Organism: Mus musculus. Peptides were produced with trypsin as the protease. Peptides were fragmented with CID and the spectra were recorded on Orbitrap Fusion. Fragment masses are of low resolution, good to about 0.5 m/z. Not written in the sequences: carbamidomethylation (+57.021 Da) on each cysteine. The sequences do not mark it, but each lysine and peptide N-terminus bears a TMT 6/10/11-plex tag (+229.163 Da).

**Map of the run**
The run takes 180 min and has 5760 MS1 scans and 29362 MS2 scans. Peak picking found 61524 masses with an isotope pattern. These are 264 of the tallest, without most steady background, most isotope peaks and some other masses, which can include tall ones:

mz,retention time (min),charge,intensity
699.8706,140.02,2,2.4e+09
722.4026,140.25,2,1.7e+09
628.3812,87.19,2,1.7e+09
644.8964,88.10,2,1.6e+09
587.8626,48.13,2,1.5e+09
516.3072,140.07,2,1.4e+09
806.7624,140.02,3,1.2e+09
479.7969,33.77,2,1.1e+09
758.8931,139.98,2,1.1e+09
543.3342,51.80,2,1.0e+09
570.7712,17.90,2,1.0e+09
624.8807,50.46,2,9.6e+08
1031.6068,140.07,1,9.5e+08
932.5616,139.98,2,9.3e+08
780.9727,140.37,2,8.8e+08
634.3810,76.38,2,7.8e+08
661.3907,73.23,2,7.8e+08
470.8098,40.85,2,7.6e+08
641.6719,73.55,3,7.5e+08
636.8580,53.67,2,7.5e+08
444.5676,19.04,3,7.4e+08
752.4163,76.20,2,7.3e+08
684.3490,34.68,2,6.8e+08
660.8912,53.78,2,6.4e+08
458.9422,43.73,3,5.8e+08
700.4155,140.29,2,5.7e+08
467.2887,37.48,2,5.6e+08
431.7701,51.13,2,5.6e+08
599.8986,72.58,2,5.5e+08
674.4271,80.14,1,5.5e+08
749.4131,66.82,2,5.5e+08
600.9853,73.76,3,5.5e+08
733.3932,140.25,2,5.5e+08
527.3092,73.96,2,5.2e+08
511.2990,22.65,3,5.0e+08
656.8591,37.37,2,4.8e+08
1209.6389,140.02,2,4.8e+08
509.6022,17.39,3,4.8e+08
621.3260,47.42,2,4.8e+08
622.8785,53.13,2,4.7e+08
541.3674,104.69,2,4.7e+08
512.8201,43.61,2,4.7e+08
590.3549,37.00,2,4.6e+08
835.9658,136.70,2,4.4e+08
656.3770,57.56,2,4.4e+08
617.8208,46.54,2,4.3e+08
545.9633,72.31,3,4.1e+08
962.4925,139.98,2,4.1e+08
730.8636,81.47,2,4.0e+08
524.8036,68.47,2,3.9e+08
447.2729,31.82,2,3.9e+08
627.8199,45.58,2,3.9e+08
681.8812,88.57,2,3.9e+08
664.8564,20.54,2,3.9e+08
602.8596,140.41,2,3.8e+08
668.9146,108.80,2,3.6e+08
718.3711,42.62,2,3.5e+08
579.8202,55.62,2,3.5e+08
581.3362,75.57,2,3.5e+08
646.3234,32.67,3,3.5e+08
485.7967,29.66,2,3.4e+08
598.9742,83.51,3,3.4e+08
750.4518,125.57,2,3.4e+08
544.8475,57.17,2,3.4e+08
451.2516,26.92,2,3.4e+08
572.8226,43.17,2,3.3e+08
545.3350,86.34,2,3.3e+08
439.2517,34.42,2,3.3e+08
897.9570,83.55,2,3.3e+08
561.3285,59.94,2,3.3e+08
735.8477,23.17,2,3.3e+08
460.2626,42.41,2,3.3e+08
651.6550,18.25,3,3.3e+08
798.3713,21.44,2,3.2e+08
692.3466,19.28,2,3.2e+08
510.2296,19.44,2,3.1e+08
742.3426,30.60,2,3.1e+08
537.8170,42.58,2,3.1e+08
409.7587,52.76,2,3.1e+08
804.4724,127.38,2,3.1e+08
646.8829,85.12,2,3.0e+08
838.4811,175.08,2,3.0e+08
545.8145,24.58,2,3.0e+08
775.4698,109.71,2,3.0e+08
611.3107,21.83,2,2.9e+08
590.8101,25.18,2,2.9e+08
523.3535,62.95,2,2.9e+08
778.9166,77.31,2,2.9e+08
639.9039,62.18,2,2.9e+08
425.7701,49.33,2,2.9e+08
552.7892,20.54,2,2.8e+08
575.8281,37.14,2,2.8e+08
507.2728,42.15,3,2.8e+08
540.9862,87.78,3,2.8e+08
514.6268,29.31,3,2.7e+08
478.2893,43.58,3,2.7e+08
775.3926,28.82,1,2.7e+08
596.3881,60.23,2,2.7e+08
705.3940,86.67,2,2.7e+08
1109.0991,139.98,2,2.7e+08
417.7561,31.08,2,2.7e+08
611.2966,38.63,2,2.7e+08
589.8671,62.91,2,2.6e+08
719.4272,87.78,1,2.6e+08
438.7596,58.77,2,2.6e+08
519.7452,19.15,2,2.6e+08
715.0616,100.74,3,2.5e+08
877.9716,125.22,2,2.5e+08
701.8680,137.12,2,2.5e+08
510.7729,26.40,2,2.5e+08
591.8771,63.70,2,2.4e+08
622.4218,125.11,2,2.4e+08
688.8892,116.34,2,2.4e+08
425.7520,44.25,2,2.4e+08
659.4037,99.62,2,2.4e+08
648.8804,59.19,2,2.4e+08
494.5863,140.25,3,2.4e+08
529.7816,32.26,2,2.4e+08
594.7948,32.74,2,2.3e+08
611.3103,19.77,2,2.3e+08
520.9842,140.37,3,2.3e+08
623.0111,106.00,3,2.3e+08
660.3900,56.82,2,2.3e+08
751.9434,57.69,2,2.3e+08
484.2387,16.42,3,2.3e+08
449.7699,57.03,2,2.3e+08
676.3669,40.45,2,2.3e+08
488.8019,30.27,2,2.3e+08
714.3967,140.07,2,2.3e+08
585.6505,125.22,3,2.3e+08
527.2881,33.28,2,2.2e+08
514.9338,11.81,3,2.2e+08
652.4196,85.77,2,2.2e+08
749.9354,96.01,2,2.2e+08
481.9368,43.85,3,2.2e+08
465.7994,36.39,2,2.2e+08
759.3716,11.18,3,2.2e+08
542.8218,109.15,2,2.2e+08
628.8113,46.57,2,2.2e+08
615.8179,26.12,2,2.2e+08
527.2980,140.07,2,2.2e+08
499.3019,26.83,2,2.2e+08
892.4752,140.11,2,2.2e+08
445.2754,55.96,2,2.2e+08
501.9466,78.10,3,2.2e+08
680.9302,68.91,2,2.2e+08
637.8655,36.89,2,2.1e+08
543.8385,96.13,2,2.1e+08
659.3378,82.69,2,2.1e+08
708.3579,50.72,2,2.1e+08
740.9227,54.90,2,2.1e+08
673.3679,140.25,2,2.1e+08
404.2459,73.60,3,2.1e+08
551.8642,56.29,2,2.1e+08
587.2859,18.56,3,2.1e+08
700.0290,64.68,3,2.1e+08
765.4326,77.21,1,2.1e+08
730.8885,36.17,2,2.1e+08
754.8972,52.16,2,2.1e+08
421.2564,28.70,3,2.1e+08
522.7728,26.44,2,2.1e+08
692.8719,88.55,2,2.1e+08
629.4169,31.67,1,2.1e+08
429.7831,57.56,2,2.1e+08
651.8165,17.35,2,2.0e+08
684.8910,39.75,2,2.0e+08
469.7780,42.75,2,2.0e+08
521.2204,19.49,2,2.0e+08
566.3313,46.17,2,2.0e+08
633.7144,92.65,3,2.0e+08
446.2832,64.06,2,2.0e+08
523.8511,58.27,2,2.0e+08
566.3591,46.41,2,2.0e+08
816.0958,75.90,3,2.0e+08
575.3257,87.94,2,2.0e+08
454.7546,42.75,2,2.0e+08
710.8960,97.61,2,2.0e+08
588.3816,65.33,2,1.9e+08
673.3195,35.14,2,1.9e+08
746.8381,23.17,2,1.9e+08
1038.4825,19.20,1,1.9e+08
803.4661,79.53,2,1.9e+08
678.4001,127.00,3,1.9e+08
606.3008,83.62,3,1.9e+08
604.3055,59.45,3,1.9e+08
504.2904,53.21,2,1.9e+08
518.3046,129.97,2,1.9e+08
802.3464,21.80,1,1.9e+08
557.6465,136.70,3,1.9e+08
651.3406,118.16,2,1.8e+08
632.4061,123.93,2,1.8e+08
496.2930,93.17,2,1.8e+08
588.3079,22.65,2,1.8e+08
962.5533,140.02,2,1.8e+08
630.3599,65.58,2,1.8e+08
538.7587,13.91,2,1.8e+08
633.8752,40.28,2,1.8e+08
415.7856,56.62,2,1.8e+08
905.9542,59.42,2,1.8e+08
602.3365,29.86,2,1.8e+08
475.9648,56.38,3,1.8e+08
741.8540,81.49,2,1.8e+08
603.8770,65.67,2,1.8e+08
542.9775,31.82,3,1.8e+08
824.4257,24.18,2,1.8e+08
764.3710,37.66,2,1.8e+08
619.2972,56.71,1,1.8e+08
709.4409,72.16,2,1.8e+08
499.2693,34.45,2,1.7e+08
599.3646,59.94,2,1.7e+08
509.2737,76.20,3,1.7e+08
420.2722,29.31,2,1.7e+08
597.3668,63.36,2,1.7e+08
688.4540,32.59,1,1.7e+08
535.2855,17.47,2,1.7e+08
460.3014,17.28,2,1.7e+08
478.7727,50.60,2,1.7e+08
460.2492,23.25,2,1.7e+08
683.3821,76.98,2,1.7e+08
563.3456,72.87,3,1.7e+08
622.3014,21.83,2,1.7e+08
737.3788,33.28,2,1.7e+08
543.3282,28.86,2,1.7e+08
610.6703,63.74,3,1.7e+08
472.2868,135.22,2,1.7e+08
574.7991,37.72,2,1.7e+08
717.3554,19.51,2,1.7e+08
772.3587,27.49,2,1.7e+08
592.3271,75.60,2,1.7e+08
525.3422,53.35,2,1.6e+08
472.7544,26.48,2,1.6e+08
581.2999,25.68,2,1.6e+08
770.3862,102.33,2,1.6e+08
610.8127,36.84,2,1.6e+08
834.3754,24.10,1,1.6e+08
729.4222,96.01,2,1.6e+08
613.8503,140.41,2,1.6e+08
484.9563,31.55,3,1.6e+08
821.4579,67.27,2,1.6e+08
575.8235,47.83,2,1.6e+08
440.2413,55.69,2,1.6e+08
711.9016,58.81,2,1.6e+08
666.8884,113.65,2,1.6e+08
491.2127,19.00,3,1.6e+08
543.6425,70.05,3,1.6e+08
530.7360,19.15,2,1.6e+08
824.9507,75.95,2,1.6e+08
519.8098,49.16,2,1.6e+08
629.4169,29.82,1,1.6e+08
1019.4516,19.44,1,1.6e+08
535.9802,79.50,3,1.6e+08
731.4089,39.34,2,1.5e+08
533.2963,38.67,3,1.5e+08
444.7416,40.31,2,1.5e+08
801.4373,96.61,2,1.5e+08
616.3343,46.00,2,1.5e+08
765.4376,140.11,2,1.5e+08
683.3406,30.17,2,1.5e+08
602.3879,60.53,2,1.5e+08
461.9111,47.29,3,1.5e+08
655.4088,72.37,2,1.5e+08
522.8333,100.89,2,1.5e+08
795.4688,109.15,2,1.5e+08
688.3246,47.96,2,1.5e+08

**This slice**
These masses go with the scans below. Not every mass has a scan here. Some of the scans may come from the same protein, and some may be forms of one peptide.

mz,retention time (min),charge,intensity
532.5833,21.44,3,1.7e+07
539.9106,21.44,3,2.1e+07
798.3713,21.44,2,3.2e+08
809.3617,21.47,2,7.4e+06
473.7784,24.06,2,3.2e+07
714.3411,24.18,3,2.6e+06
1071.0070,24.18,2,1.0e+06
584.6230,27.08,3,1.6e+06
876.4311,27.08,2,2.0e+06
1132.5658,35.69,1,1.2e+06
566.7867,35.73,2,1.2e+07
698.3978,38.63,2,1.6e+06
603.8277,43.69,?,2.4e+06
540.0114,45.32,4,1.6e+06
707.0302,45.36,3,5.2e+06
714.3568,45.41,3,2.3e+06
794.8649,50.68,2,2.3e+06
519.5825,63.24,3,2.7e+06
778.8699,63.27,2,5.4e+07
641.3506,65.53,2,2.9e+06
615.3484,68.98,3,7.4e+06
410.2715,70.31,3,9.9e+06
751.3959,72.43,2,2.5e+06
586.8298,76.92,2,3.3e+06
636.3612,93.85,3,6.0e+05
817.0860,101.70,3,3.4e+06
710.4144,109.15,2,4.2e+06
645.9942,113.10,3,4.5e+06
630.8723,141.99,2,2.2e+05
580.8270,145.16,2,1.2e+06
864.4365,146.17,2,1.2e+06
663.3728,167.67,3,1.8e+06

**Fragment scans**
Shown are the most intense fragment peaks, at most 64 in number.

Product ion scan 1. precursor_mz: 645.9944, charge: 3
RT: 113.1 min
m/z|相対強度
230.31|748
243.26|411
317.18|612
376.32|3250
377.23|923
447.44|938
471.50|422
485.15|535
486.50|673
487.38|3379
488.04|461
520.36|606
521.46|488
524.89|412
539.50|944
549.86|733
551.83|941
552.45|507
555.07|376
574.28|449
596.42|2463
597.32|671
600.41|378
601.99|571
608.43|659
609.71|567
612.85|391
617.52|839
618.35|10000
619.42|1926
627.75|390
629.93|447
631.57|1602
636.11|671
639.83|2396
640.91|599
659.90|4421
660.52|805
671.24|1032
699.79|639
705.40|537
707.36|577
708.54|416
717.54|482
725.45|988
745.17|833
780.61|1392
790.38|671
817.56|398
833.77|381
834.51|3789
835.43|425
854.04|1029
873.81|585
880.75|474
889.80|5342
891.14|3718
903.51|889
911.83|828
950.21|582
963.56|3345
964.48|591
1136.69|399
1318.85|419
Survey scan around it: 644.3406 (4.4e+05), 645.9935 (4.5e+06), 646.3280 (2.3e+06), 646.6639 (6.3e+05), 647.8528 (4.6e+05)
Interpreted peaks: {"y1+": 376.32, "y2+": 539.50, "y3+": 596.42, "y6++": 487.38, "y7++": 551.83, "y9+": 1318.85, "y9++": 659.90, "y10++": 717.54, "b1+": 317.18, "b3+": 618.35, "b4+": 705.40, "b5+": 834.51, "b6+": 963.56, "b9++": 671.24, "b3-H2O+": 600.41, "y1+ isotope": 377.23, "y3+ isotope": 597.32, "b3+ isotope": 619.42, "b5+ isotope": 835.43, "b6+ isotope": 964.48}
Rank 1: SWDSEEILEGYK plus a sodium ion in place of a proton (+21.982 Da), site not determined, probability 0.90
From: Asparagine--tRNA ligase, cytoplasmic (Nars1, Q8BP47)

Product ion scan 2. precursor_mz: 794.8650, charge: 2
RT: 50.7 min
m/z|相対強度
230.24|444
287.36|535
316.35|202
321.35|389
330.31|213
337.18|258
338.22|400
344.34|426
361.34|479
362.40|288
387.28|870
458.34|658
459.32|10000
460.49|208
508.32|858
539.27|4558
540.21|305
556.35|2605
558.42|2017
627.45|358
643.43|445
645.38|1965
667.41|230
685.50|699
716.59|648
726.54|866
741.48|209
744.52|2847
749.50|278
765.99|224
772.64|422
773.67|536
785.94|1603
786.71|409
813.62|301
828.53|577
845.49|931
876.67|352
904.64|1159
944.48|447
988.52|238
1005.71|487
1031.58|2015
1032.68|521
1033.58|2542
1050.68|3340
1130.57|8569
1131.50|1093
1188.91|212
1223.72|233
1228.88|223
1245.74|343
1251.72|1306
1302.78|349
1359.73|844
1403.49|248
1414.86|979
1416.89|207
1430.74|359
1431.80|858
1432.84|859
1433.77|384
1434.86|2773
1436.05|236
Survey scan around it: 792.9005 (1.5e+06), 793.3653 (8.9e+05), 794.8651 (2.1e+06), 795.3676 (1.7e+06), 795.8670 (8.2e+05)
Interpreted peaks: {"y2+": 338.22, "y3+": 556.35, "y4+": 685.50, "y5+": 845.49, "y6+": 944.48, "y7+": 1031.58, "y8+": 1130.57, "y9+": 1245.74, "y10+": 1302.78, "b1+": 287.36, "b2+": 344.34, "b3+": 459.32, "b4+": 558.42, "b5+": 645.38, "b6+": 744.52, "b7+": 904.64, "b8+": 1033.58, "b9+": 1251.72, "b10+": 1414.86, "y2-NH3+": 321.35, "y3-NH3+": 539.27, "y4-H2O+": 667.41, "y5-NH3+": 828.53, "b5-H2O+": 627.45, "b6-H2O+": 726.54, "a2+": 316.35, "a6+": 716.59, "a9+": 1223.72, "prec-H2O++": 785.94, "b3+ isotope": 460.49, "y3-NH3+ isotope": 540.21, "y7+ isotope": 1032.68, "y8+ isotope": 1131.50}
Rank 1: GGDVSVCEW[Dioxidation]YR, probability 0.90
From: Cytochrome c oxidase subunit 6B1 (Cox6b1, P56391)

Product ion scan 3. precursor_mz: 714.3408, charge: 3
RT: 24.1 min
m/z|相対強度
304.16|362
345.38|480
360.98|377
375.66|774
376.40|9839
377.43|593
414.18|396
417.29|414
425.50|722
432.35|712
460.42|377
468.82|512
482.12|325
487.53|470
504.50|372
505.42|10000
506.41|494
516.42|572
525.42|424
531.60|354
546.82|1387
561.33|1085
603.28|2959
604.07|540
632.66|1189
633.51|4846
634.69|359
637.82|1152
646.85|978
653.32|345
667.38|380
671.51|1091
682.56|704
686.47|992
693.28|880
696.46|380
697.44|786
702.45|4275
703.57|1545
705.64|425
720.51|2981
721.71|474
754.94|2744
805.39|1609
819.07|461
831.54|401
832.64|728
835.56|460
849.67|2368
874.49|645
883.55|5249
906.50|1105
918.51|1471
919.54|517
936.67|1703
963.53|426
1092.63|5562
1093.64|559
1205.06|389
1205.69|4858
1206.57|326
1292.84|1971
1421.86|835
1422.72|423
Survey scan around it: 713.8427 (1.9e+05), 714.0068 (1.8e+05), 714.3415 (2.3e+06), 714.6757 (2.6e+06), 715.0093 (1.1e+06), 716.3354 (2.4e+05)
Interpreted peaks: {"y1+": 376.40, "y2+": 505.42, "y3+": 633.51, "y4+": 720.51, "y4++": 360.98, "y5+": 849.67, "y5++": 425.50, "y6+": 936.67, "y6++": 468.82, "y7++": 525.42, "b3+": 561.33, "b5+": 805.39, "b6+": 906.50, "b7+": 963.53, "b8+": 1092.63, "b8++": 546.82, "b9+": 1205.69, "b9++": 603.28, "b10++": 646.85, "b11+": 1421.86, "b12++": 754.94, "b13++": 819.07, "b14++": 883.55, "y5-H2O+": 831.54, "y5-NH3+": 832.64, "y6-H2O+": 918.51, "y7-H2O++": 516.42, "b10-H2O++": 637.82, "b11-H2O++": 702.45, "b14-H2O++": 874.49, "y1+ isotope": 377.43, "y2+ isotope": 506.41, "y3+ isotope": 634.69, "y4+ isotope": 721.71, "b8+ isotope": 1093.64, "b9+ isotope": 1206.57, "b11+ isotope": 1422.72}
Rank 1: EDSEDTGELSESQEK, probability 0.99
From: SH3 domain-binding glutamic acid-rich protein (Sh3bgr, Q9WUZ7)

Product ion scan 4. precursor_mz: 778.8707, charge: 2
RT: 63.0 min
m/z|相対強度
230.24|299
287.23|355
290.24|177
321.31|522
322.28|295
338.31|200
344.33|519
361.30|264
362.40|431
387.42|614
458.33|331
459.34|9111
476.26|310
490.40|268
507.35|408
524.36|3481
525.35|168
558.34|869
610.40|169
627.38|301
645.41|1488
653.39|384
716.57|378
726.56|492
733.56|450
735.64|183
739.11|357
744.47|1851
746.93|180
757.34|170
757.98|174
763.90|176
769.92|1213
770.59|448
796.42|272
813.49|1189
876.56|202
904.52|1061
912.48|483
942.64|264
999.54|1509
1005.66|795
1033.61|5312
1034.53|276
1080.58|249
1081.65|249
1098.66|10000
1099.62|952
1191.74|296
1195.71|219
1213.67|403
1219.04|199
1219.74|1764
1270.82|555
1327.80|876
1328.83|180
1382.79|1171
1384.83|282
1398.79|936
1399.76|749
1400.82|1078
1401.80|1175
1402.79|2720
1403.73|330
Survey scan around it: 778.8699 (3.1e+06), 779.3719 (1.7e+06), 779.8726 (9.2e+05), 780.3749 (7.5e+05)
Relative to scan 2, this peptide measures about 31.99 Da lighter. The peaks in common include that scan's b2+, b3+, b4+, b5+, b6+, b7+, b8+ and y2+. Moved by the same mass: that scan's b9+ to 1219.74, b10+ to 1382.79, y3+ to 524.36, y4+ to 653.39, y5+ to 813.49.
Interpreted peaks: {"y2+": 338.31, "y3+": 524.36, "y4+": 653.39, "y5+": 813.49, "y6+": 912.48, "y7+": 999.54, "y8+": 1098.66, "y9+": 1213.67, "b1+": 287.23, "b2+": 344.33, "b3+": 459.34, "b4+": 558.34, "b5+": 645.41, "b6+": 744.47, "b7+": 904.52, "b8+": 1033.61, "b9+": 1219.74, "b10+": 1382.79, "y2-NH3+": 321.31, "y3-NH3+": 507.35, "y5-NH3+": 796.42, "y8-H2O+": 1080.58, "y8-NH3+": 1081.65, "y9-H2O+": 1195.71, "b5-H2O+": 627.38, "b6-H2O+": 726.56, "a6+": 716.57, "a7+": 876.56, "a8+": 1005.66, "a9+": 1191.74, "prec-H2O++": 769.92, "y3+ isotope": 525.35, "b8+ isotope": 1034.53, "y8+ isotope": 1099.62}
Rank 1: GGDVSVCEWYR, probability 0.99
From: Cytochrome c oxidase subunit 6B1 (Cox6b1, P56391)

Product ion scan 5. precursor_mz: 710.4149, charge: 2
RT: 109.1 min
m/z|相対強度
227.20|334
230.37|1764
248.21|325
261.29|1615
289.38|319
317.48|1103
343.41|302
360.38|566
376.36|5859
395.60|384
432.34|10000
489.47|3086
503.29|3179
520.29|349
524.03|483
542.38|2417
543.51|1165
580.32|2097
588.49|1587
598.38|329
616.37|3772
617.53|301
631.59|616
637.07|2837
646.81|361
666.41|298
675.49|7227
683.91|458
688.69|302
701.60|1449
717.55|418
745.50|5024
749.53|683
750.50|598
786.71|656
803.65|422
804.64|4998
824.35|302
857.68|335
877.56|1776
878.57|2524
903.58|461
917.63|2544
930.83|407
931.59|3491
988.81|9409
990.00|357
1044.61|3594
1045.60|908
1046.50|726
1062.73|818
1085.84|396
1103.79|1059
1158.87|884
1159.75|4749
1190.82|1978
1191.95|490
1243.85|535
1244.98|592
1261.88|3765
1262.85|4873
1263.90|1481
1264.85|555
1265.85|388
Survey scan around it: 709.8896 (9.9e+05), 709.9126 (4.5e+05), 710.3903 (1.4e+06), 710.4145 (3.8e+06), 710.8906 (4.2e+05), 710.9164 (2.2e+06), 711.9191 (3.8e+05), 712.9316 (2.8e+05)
Interpreted peaks: {"y1+": 376.36, "y2+": 489.47, "y3+": 675.49, "y4+": 804.64, "y5+": 917.63, "y6+": 988.81, "y7+": 1103.79, "b1+": 317.48, "b2+": 432.34, "b3+": 503.29, "b4+": 616.37, "b5+": 745.50, "b6+": 931.59, "b7+": 1044.61, "y7-H2O+": 1085.84, "b4-H2O+": 598.38, "a1+": 289.38, "a4+": 588.49, "a5+": 717.55, "a6+": 903.58, "prec-H2O++": 701.60, "b4+ isotope": 617.53, "y6+ isotope": 990.00, "b7+ isotope": 1045.60}
Rank 1: SDAIEWLK, probability 0.99
From: Asparagine--tRNA ligase, cytoplasmic (Nars1, Q8BP47)

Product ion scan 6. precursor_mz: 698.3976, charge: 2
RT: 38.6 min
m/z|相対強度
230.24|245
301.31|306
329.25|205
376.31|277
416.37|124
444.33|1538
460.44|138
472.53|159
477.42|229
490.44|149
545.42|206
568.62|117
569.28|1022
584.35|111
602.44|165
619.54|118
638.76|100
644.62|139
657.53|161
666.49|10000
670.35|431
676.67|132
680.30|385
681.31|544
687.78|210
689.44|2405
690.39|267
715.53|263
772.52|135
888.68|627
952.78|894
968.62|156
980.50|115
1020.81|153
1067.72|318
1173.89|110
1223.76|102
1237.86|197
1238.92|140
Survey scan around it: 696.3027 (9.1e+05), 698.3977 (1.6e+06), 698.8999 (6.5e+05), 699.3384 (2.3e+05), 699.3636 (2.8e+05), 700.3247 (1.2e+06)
Interpreted peaks: {"y1+": 376.31, "y2+": 477.42, "y4+": 681.31, "y7+": 952.78, "y8+": 1067.72, "b1+": 329.25, "b2+": 444.33, "b3+": 545.42, "b4+": 602.44, "b5+": 715.53, "b6+": 772.52, "a1+": 301.31, "prec-H2O++": 689.44}
Rank 1: VDTGIGM[Oxidation]TK, probability 0.99
From: Heat shock protein HSP 90-beta (Hsp90ab1, P11499) (or a close relative)

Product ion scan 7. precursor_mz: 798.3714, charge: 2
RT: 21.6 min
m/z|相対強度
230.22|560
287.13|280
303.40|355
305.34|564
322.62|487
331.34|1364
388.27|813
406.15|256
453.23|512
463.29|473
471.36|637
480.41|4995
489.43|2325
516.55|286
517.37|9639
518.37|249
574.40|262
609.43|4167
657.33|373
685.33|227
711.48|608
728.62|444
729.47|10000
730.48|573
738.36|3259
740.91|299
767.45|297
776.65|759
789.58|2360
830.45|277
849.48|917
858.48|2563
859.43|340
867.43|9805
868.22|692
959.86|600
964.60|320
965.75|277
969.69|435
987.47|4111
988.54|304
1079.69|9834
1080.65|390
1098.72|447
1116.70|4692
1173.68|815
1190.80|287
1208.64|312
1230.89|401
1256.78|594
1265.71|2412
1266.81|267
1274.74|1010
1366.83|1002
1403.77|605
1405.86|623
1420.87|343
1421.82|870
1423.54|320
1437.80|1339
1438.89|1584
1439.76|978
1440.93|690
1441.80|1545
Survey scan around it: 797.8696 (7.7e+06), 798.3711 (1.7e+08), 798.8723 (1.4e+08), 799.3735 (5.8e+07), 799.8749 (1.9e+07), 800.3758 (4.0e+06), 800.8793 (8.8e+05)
Interpreted peaks: {"y4+": 480.41, "y5+": 609.43, "y6+": 738.36, "y7+": 867.43, "y9+": 1079.69, "y10+": 1208.64, "y11+": 1265.71, "b1+": 331.34, "b2+": 388.27, "b3+": 517.37, "b5+": 729.47, "b6+": 858.48, "b7+": 987.47, "b8+": 1116.70, "b9+": 1173.68, "b10+": 1274.74, "b11+": 1421.82, "y2-NH3+": 305.34, "y4-NH3+": 463.29, "y7-H2O+": 849.48, "y8-H2O+": 964.60, "b5-H2O+": 711.48, "b7-H2O+": 969.69, "b8-H2O+": 1098.72, "b10-H2O+": 1256.78, "b11-H2O+": 1403.77, "a1+": 303.40, "a3+": 489.43, "a6+": 830.45, "prec-H2O++": 789.58, "b3+ isotope": 518.37, "b5+ isotope": 730.48, "b6+ isotope": 859.43, "b7+ isotope": 988.54, "y9+ isotope": 1080.65, "y11+ isotope": 1266.81}
Rank 1: TGEPDEEEGTFR, probability 0.99
From: Phospholemman (Fxyd1, Q9Z239)

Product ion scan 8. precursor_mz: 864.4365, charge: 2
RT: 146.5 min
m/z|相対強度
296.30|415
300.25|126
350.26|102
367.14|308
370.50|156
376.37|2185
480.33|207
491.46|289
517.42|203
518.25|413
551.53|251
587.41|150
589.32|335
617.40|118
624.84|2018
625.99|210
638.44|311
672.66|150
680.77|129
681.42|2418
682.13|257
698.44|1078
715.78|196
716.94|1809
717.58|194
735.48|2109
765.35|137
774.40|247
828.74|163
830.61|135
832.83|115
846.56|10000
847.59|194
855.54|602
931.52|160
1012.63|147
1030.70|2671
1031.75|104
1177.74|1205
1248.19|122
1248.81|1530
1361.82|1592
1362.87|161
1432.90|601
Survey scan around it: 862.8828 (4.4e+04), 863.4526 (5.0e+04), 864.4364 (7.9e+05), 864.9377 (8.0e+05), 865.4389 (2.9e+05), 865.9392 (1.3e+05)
Interpreted peaks: {"y2+": 296.30, "y3+": 367.14, "y4+": 480.33, "y5+": 551.53, "b3+": 587.41, "b7+": 1030.70, "b8+": 1177.74, "b9+": 1248.81, "b10+": 1361.82, "b11+": 1432.90, "y6-NH3+": 681.42, "b7-H2O+": 1012.63, "y6+ or b4-NH3+": 698.44, "prec-H2O++": 855.54, "b7+ isotope": 1031.75, "b10+ isotope": 1362.87}
Rank 1: ELDQDTVFALANY, probability 0.99
From: Alpha-1-antitrypsin 1-2 (Serpina1b, P22599)

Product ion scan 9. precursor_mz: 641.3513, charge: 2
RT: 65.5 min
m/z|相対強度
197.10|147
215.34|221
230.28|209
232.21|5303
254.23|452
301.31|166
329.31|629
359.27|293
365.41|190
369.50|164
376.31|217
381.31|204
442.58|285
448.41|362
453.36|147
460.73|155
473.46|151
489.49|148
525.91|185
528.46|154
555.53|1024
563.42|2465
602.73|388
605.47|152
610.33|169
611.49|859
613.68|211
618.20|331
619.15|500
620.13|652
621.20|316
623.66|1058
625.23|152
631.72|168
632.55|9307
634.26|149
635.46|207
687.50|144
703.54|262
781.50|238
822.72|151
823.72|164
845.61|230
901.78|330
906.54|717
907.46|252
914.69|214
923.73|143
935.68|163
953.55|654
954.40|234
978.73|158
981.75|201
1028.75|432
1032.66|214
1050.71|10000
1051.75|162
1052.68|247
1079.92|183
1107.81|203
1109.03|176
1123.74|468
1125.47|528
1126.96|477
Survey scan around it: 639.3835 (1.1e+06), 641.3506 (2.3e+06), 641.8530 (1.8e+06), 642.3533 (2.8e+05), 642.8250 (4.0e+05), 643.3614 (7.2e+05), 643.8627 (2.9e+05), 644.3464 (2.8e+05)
Interpreted peaks: {"y2+": 232.21, "y9+": 901.78, "b1+": 381.31, "b8+": 1050.71, "b9+": 1107.81, "y2-NH3+": 215.34, "y3-H2O+": 329.31, "y5-H2O+": 555.53, "b8-H2O+": 1032.66, "prec-H2O++": 632.55, "b8+ isotope": 1051.75}
Rank 1: EGASILLDGR with a sodium ion in place of a proton (+21.982 Da); the site is not settled, probability 0.80
From: Methylmalonate-semialdehyde/malonate-semialdehyde dehydrogenase [acylating], mitochondrial (Aldh6a1, Q9EQ20), if the peptide is right

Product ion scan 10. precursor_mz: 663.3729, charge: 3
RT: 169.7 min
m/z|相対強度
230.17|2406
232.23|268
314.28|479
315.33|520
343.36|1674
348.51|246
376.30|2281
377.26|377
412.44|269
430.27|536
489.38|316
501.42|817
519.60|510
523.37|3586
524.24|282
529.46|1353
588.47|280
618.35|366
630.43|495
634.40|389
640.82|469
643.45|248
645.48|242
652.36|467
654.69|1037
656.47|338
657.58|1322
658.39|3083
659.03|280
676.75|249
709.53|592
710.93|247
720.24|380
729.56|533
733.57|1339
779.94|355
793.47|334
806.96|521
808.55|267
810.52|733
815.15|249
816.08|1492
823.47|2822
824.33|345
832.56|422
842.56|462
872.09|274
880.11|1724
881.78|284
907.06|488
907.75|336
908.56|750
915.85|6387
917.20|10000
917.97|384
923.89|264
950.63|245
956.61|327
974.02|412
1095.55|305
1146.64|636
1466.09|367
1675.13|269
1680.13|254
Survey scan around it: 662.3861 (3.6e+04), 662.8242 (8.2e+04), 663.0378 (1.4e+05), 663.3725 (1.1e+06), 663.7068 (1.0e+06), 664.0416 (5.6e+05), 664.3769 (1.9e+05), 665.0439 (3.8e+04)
Interpreted peaks: no assignments
Rank 1: not identified

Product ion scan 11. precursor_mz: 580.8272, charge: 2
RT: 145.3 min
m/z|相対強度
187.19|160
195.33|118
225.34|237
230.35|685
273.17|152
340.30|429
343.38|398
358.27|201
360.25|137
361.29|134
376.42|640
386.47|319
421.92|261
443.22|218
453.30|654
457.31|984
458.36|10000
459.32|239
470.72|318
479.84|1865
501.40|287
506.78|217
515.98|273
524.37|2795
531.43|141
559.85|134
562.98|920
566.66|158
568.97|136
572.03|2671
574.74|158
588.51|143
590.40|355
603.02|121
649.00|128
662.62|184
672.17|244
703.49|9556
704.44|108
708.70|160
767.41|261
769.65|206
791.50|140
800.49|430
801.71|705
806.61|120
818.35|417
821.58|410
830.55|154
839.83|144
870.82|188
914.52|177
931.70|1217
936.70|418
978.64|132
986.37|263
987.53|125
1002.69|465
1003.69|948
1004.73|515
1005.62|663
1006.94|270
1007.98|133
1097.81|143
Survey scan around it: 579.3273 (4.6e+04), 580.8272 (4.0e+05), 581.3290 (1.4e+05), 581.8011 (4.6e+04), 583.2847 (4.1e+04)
Interpreted peaks: no assignments
Rank 1: not identified

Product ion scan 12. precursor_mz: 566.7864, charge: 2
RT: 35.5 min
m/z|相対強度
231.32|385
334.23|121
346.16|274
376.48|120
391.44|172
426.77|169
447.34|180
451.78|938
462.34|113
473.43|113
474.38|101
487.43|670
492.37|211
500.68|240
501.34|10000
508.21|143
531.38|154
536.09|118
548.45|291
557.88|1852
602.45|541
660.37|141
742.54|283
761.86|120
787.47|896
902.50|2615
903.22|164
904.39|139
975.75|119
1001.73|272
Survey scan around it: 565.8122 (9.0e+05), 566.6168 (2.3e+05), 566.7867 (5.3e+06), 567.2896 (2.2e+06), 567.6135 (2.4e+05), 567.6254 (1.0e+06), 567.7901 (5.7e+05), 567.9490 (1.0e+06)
Interpreted peaks: {"y2+": 231.32, "y3+": 346.16, "b3+": 602.45, "b5+": 787.47, "b6+": 902.50, "b7+": 1001.73, "prec-H2O++": 557.88}
Rank 1: DQEGQDVL, probability 0.99
From: ATP synthase F(1) complex catalytic subunit beta, mitochondrial (Atp5f1b, P56480)

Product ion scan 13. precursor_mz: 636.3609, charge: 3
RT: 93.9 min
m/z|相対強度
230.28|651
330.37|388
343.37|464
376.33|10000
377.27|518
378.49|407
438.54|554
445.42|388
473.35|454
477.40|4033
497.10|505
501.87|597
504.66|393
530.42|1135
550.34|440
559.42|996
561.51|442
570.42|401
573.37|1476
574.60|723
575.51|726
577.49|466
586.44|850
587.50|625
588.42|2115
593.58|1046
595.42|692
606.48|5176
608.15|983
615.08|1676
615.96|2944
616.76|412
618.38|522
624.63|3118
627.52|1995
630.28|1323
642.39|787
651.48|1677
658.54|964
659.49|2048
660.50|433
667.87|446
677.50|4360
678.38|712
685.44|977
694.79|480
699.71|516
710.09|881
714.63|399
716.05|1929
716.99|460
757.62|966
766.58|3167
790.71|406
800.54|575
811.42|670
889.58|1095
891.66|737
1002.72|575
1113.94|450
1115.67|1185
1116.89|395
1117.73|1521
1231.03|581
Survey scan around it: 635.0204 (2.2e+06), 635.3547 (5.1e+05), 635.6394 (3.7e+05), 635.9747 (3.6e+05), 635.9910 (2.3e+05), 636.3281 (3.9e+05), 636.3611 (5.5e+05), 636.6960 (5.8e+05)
Interpreted peaks: {"y1+": 376.33, "y2+": 477.40, "y3+": 606.48, "y4+": 677.50, "y5+": 790.71, "y9++": 624.63, "y10++": 667.87, "b3+": 573.37, "b6+": 889.58, "b7+": 1002.72, "b8+": 1117.73, "b8++": 559.42, "b10++": 651.48, "b12++": 766.58, "y3-H2O+": 588.42, "b8-H2O++": 550.34, "b12-H2O++": 757.62, "y1+ isotope": 377.27, "y4+ isotope": 678.38}
Rank 1: ETLSTQLDLAETK, probability 0.99
From: Rho-associated protein kinase 1 (Rock1, P70335)

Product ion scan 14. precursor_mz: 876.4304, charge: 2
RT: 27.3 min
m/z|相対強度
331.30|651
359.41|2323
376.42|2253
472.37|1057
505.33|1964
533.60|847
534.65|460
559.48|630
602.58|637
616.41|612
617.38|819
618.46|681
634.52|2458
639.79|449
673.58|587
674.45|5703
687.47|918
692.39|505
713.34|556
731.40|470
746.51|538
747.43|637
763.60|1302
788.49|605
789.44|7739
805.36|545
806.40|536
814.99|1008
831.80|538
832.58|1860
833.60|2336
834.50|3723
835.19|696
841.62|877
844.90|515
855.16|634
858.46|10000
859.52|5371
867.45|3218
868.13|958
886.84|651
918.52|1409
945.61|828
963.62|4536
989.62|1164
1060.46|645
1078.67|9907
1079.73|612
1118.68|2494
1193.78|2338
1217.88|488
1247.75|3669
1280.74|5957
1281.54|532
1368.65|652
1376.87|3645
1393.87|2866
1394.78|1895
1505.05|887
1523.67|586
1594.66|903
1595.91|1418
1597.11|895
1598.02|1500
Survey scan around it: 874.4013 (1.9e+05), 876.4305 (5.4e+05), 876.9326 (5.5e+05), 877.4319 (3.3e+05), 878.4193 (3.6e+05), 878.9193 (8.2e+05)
Interpreted peaks: {"y1+": 376.42, "y2+": 505.33, "y3+": 634.52, "y4+": 763.60, "y5+": 834.50, "y6+": 963.62, "y7+": 1078.67, "y8+": 1193.78, "y9+": 1280.74, "y10+": 1393.87, "b1+": 359.41, "b2+": 472.37, "b3+": 559.48, "b4+": 674.45, "b5+": 789.44, "b6+": 918.52, "b7+": 989.62, "b8+": 1118.68, "b9+": 1247.75, "b10+": 1376.87, "y3-H2O+": 616.41, "y4-NH3+": 746.51, "y6-H2O+": 945.61, "a1+": 331.30, "prec-H2O++": 867.45, "y7+ isotope": 1079.73, "y9+ isotope": 1281.54, "y10+ isotope": 1394.78}
Rank 1: EISDDEAEEEK, probability 0.99
From: Heat shock protein HSP 90-beta (Hsp90ab1, P11499)

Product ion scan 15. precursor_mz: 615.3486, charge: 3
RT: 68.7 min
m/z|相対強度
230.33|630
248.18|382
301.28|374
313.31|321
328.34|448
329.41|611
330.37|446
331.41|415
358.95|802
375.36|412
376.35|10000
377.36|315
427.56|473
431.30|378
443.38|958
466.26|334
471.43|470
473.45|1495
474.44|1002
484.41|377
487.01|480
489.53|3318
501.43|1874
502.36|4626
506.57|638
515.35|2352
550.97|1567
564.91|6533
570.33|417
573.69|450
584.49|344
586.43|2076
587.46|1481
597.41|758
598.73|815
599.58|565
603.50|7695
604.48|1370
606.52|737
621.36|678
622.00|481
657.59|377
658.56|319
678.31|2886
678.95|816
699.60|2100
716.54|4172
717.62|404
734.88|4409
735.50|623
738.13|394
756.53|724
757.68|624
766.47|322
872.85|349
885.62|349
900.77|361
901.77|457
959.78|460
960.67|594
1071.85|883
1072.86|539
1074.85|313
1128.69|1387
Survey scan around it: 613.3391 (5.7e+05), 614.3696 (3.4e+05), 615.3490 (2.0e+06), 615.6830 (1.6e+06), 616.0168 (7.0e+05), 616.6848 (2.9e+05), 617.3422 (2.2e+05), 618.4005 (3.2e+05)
Interpreted peaks: {"y1+": 376.35, "y2+": 489.53, "y3+": 603.50, "y4+": 716.54, "y4++": 358.95, "y7+": 959.78, "b4+": 756.53, "b5+": 885.62, "b5++": 443.38, "b6++": 487.01, "b7++": 515.35, "b8+": 1128.69, "b8++": 564.91, "b9++": 621.36, "b10++": 678.31, "b11++": 734.88, "y3-NH3+": 586.43, "y4-NH3+": 699.60, "y1+ isotope": 377.36, "y3+ isotope": 604.48, "y4+ isotope": 717.62}
Rank 1: HEM[Oxidation]IESGVINLK, probability 0.99
From: ATP synthase F(1) complex catalytic subunit beta, mitochondrial (Atp5f1b, P56480)

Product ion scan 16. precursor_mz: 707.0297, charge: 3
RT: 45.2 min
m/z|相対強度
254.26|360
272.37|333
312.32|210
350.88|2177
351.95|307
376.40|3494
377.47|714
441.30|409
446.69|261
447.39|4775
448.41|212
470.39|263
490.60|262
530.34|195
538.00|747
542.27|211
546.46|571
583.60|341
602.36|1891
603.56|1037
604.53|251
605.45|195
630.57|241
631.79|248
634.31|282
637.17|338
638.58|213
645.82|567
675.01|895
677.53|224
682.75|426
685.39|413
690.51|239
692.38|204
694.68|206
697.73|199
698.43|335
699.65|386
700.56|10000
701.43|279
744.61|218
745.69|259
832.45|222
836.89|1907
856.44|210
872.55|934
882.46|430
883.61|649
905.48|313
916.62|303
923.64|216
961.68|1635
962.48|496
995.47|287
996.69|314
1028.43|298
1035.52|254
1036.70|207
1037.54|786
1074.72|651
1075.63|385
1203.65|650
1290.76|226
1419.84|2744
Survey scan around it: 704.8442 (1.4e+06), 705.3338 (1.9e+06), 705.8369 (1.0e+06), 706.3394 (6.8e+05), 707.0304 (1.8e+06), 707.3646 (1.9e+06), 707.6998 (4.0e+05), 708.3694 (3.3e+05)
Interpreted peaks: {"y1+": 376.40, "y2+": 447.39, "y4+": 603.56, "y5+": 700.56, "y5++": 350.88, "y7+": 916.62, "b5+": 832.45, "b6+": 961.68, "b7+": 1074.72, "b7++": 538.00, "b8+": 1203.65, "b8++": 602.36, "b9+": 1290.76, "b10+": 1419.84, "b13++": 836.89, "b14++": 872.55, "b4-H2O+": 685.39, "y1+ isotope": 377.47, "y2+ isotope": 448.41, "y4+ isotope": 604.53, "b6+ isotope": 962.48, "b7+ isotope": 1075.63}
Rank 1: SEQEEELESEPGVAK, probability 0.99
From: Mitochondrial transcription rescue factor 1 (Mtres1, Q9CQF4)

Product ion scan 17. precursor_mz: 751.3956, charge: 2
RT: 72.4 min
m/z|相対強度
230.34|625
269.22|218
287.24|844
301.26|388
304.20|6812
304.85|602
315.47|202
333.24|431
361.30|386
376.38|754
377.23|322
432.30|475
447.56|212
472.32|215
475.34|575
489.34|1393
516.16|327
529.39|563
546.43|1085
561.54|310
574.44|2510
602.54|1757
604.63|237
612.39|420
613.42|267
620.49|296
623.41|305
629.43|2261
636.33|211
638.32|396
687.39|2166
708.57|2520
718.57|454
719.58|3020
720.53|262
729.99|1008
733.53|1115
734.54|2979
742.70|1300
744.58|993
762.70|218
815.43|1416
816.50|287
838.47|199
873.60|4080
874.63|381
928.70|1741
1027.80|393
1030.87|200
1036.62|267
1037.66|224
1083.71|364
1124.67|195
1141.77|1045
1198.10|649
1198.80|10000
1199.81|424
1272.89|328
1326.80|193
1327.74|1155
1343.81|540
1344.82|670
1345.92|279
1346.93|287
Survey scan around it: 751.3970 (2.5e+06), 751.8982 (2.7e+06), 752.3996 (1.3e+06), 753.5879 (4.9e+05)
Interpreted peaks: {"y2+": 304.20, "y5+": 629.43, "y5++": 315.47, "y7+": 815.43, "y8+": 928.70, "y9+": 1027.80, "y10+": 1141.77, "b1+": 361.30, "b2+": 475.34, "b3+": 574.44, "b4+": 687.39, "b5+": 744.58, "b6+": 873.60, "b8+": 1083.71, "b9+": 1198.80, "b10+": 1327.74, "y2-NH3+": 287.24, "y5-NH3+": 612.39, "y10-NH3+": 1124.67, "a1+": 333.24, "a2+": 447.56, "a3+": 546.43, "prec-H2O++": 742.70, "y7+ isotope": 816.50, "b6+ isotope": 874.63, "b9+ isotope": 1199.81}
Rank 1: MNVIGEPIDER, probability 0.99
From: ATP synthase F(1) complex catalytic subunit beta, mitochondrial (Atp5f1b, P56480)

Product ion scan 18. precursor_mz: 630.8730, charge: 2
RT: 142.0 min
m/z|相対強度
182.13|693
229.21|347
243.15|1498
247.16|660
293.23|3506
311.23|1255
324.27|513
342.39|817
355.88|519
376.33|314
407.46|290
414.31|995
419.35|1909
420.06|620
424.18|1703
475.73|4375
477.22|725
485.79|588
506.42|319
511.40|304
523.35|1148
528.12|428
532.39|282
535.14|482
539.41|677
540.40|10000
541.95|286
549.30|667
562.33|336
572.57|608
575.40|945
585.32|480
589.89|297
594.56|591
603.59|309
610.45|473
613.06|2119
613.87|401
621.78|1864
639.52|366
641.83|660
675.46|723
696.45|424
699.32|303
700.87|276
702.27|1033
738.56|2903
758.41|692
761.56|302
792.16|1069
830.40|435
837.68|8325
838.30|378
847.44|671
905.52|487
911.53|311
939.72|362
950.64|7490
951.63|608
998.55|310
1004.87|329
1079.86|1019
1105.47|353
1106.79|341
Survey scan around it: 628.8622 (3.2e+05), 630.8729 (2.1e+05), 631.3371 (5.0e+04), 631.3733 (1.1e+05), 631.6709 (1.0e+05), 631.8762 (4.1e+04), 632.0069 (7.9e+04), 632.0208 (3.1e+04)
Interpreted peaks: {"y1+": 182.13, "y2+": 311.23, "y3+": 424.18, "y4+": 523.35, "y7+": 847.44, "b2+": 414.31, "b3+": 511.40, "b4+": 610.45, "b5+": 738.56, "b6+": 837.68, "b7+": 950.64, "b8+": 1079.86, "y2-H2O+": 293.23, "y7-NH3+": 830.40, "prec-H2O++": 621.78, "b7+ isotope": 951.63}
Rank 1: LAPVQVLEY, probability 0.99
From: Sorbin and SH3 domain-containing protein 1 (Sorbs1, Q62417)

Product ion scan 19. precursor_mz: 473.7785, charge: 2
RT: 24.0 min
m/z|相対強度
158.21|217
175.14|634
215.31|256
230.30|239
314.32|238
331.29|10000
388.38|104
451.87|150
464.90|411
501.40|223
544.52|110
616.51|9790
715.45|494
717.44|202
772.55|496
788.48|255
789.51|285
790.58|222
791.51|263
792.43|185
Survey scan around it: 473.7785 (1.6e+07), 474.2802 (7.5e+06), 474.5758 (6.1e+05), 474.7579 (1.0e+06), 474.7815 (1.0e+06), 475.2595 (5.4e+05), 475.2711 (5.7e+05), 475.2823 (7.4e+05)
Interpreted peaks: {"y1+": 175.14, "y6+": 616.51, "b2+": 388.38, "b3+": 501.40, "b5+": 715.45, "b6+": 772.55, "y1-NH3+": 158.21, "y3-NH3+": 314.32, "y3+ or b1+": 331.29, "prec-H2O++": 464.90}
Rank 1: TGLDVGR, probability 0.99
From: Mitochondrial transcription rescue factor 1 (Mtres1, Q9CQF4)

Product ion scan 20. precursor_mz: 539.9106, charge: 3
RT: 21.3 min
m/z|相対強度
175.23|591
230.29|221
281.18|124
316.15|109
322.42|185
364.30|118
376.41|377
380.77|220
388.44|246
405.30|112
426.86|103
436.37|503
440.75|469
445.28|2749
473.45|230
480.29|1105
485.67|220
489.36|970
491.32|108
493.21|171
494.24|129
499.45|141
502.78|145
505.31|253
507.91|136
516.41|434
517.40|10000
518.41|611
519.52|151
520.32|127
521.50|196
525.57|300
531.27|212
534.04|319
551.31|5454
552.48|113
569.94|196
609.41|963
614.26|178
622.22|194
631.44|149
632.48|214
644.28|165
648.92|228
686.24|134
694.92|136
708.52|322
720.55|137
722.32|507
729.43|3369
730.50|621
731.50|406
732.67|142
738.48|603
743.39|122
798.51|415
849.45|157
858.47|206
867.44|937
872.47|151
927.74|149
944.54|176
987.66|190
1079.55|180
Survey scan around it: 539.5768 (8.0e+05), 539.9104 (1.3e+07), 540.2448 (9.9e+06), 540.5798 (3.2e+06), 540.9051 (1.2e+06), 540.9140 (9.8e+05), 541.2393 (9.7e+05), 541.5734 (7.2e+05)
Compared with scan 7, this peptide measures about 21.98 Da heavier. The peaks in common include scan 7's b2+, b3+, b5+, b6+ and y4+.
Interpreted peaks: {"y1+": 175.23, "y4+": 480.29, "y6++": 380.77, "y7++": 445.28, "y9++": 551.31, "b2+": 388.44, "b3+": 517.40, "b5+": 729.43, "b6+": 858.47, "b10++": 648.92, "b11++": 722.32, "y7-H2O++": 436.37, "a3+": 489.36, "prec-H2O+++": 534.04, "b3+ isotope": 518.41, "b5+ isotope": 730.50}
Rank 1: TGEPDEEEGTFR plus a sodium ion in place of a proton (+21.982 Da), site not determined, probability 0.90
From: Phospholemman (Fxyd1, Q9Z239)

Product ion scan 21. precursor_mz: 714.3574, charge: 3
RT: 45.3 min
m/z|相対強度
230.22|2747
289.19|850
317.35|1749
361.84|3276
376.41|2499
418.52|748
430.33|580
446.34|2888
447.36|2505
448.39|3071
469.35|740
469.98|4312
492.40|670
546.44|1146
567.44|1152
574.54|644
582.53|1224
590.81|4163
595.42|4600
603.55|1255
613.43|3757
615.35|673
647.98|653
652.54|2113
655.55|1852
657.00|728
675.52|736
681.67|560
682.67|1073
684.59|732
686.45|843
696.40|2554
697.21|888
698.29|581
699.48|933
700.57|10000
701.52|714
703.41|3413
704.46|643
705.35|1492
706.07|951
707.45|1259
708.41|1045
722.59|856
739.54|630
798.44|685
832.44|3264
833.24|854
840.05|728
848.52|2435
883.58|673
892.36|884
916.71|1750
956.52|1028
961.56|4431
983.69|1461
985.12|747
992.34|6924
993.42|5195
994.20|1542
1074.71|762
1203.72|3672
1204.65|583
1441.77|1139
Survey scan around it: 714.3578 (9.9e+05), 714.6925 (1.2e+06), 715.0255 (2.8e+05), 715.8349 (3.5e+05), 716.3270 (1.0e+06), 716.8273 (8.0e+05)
Against scan 16, the neutral mass is about 21.98 Da heavier. Recurring here: scan 16's b5+, b6+, b7+, b8+, y1+, y4+ and y5+. Shifted by that mass, divided by the ion's charge: scan 16's b10+ to 1441.77, b14++ to 883.58.
Interpreted peaks: {"y1+": 376.41, "y3+": 546.44, "y4+": 603.55, "y5+": 700.57, "y7++": 469.98, "y9++": 590.81, "y10++": 655.55, "b1+": 317.35, "b2+": 446.34, "b3+": 574.54, "b4+": 703.41, "b5+": 832.44, "b6+": 961.56, "b7+": 1074.71, "b8+": 1203.72, "b10+": 1441.77, "b12++": 798.44, "b14++": 883.58, "y2-NH3+": 430.33, "b4-NH3+": 686.45, "a4+": 675.52, "y5+ isotope": 701.52, "b4+ isotope": 704.46, "b5+ isotope": 833.24, "b8+ isotope": 1204.65}
Rank 1: SEQEEELESEPGVAK with a sodium ion in place of a proton (+21.982 Da); the site is not settled, probability 0.90
From: Mitochondrial transcription rescue factor 1 (Mtres1, Q9CQF4)

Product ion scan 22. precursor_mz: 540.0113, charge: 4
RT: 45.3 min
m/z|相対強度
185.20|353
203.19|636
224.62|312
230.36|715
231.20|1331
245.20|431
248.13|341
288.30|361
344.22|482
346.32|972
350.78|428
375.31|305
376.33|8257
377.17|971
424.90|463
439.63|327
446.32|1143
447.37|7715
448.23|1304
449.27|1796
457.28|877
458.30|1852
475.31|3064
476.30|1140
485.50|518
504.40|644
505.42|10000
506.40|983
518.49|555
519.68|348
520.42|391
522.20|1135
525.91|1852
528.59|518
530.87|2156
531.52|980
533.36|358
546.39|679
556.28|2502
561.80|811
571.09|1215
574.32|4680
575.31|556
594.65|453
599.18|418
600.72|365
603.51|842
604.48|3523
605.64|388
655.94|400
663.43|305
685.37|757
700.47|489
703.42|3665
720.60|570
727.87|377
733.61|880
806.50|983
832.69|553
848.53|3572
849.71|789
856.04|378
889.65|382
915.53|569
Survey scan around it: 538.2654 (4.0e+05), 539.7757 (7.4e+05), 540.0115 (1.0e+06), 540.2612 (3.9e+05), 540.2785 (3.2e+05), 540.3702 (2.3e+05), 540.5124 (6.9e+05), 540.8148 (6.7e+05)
Relative to scan 16, the neutral mass is about 37.95 Da heavier. Recurring here: scan 16's y1+, y2+, y4+, y5+ and y5++. Moved by the same mass, divided by the ion's charge: that scan's b13++ to 856.04.
Interpreted peaks: {"y1+": 376.33, "y2+": 447.37, "y4+": 603.51, "y5+": 700.47, "y5++": 350.78, "y10++": 663.43, "y11++": 727.87, "b2+": 446.32, "b3+": 574.32, "b4+": 703.42, "b12++": 806.50, "b13++": 856.04, "b3-H2O+": 556.28, "b4-H2O+": 685.37, "y1+ isotope": 377.17, "y2+ isotope": 448.23, "b3+ isotope": 575.31}
Rank 1: SEQEEELESEPGVAK + a calcium ion in place of two protons (+37.947 Da) (site open), probability 0.90
From: Mitochondrial transcription rescue factor 1 (Mtres1, Q9CQF4)

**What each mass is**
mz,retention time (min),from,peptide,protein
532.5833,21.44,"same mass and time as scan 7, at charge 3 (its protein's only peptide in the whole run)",TGEPDEEEGTFR,Fxyd1 (rests on one peptide)
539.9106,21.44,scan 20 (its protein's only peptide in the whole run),"TGEPDEEEGTFR, carrying a sodium ion in place of a proton (+21.982 Da) at an undetermined site",Fxyd1 (rests on one peptide)
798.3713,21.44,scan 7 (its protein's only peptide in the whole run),TGEPDEEEGTFR,Fxyd1 (rests on one peptide)
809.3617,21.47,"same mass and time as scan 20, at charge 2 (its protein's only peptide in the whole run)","TGEPDEEEGTFR, carrying a sodium ion in place of a proton (+21.982 Da) at an undetermined site",Fxyd1 (rests on one peptide)
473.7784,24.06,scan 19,TGLDVGR,Mtres1
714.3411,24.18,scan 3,EDSEDTGELSESQEK,Sh3bgr
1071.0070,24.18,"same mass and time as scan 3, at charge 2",EDSEDTGELSESQEK,Sh3bgr
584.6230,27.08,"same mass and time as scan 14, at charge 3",EISDDEAEEEK,Hsp90ab1
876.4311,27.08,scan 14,EISDDEAEEEK,Hsp90ab1
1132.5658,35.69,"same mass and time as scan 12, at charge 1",DQEGQDVL,Atp5f1b
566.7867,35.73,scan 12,DQEGQDVL,Atp5f1b
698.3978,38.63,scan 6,VDTGIGM[Oxidation]TK,Hsp90ab1 (or a close relative)
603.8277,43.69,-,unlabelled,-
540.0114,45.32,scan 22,SEQEEELESEPGVAK + a calcium ion in place of two protons (+37.947 Da) (site open),Mtres1
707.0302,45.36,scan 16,SEQEEELESEPGVAK,Mtres1
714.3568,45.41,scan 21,SEQEEELESEPGVAK with a sodium ion in place of a proton (+21.982 Da); the site is not settled,Mtres1
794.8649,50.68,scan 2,GGDVSVCEW[Dioxidation]YR,Cox6b1
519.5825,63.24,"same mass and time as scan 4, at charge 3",GGDVSVCEWYR,Cox6b1
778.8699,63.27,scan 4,GGDVSVCEWYR,Cox6b1
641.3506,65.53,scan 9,"EGASILLDGR and a sodium ion in place of a proton (+21.982 Da), position not fixed by the fragments (uncertain)","Aldh6a1, if the peptide is right"
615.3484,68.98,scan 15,HEM[Oxidation]IESGVINLK,Atp5f1b
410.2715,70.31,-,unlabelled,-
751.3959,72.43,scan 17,MNVIGEPIDER,Atp5f1b
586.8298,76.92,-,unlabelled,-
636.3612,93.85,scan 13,ETLSTQLDLAETK,Rock1
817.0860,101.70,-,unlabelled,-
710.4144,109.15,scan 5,SDAIEWLK,Nars1
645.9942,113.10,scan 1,SWDSEEILEGYK with a sodium ion in place of a proton (+21.982 Da); the site is not settled,Nars1
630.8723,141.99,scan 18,LAPVQVLEY,Sorbs1
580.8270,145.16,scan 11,unlabelled,-
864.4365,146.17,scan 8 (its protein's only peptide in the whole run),ELDQDTVFALANY,Serpina1b (rests on one peptide)
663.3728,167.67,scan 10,unlabelled,-

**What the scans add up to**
- Scans 1 and 5: 2 peptides of Asparagine--tRNA ligase, cytoplasmic (Nars1, Q8BP47). These scans cover residues 405-412 and 490-501 of its 559 residues.
- Scans 6 and 14: 2 peptides of Heat shock protein HSP 90-beta (Hsp90ab1, P11499). These scans cover residues 87-95 and 224-234 of its 724 residues. 1 of the peptides could also come from a close relative.
- Scans 12, 15 and 17: 3 peptides of ATP synthase F(1) complex catalytic subunit beta, mitochondrial (Atp5f1b, P56480). These scans cover residues 145-155, 248-259 and 295-302 of its 529 residues.
- Scans 16, 19, 21 and 22: 2 peptides of Mitochondrial transcription rescue factor 1 (Mtres1, Q9CQF4). These scans cover residues 116-130 and 150-156 of its 240 residues.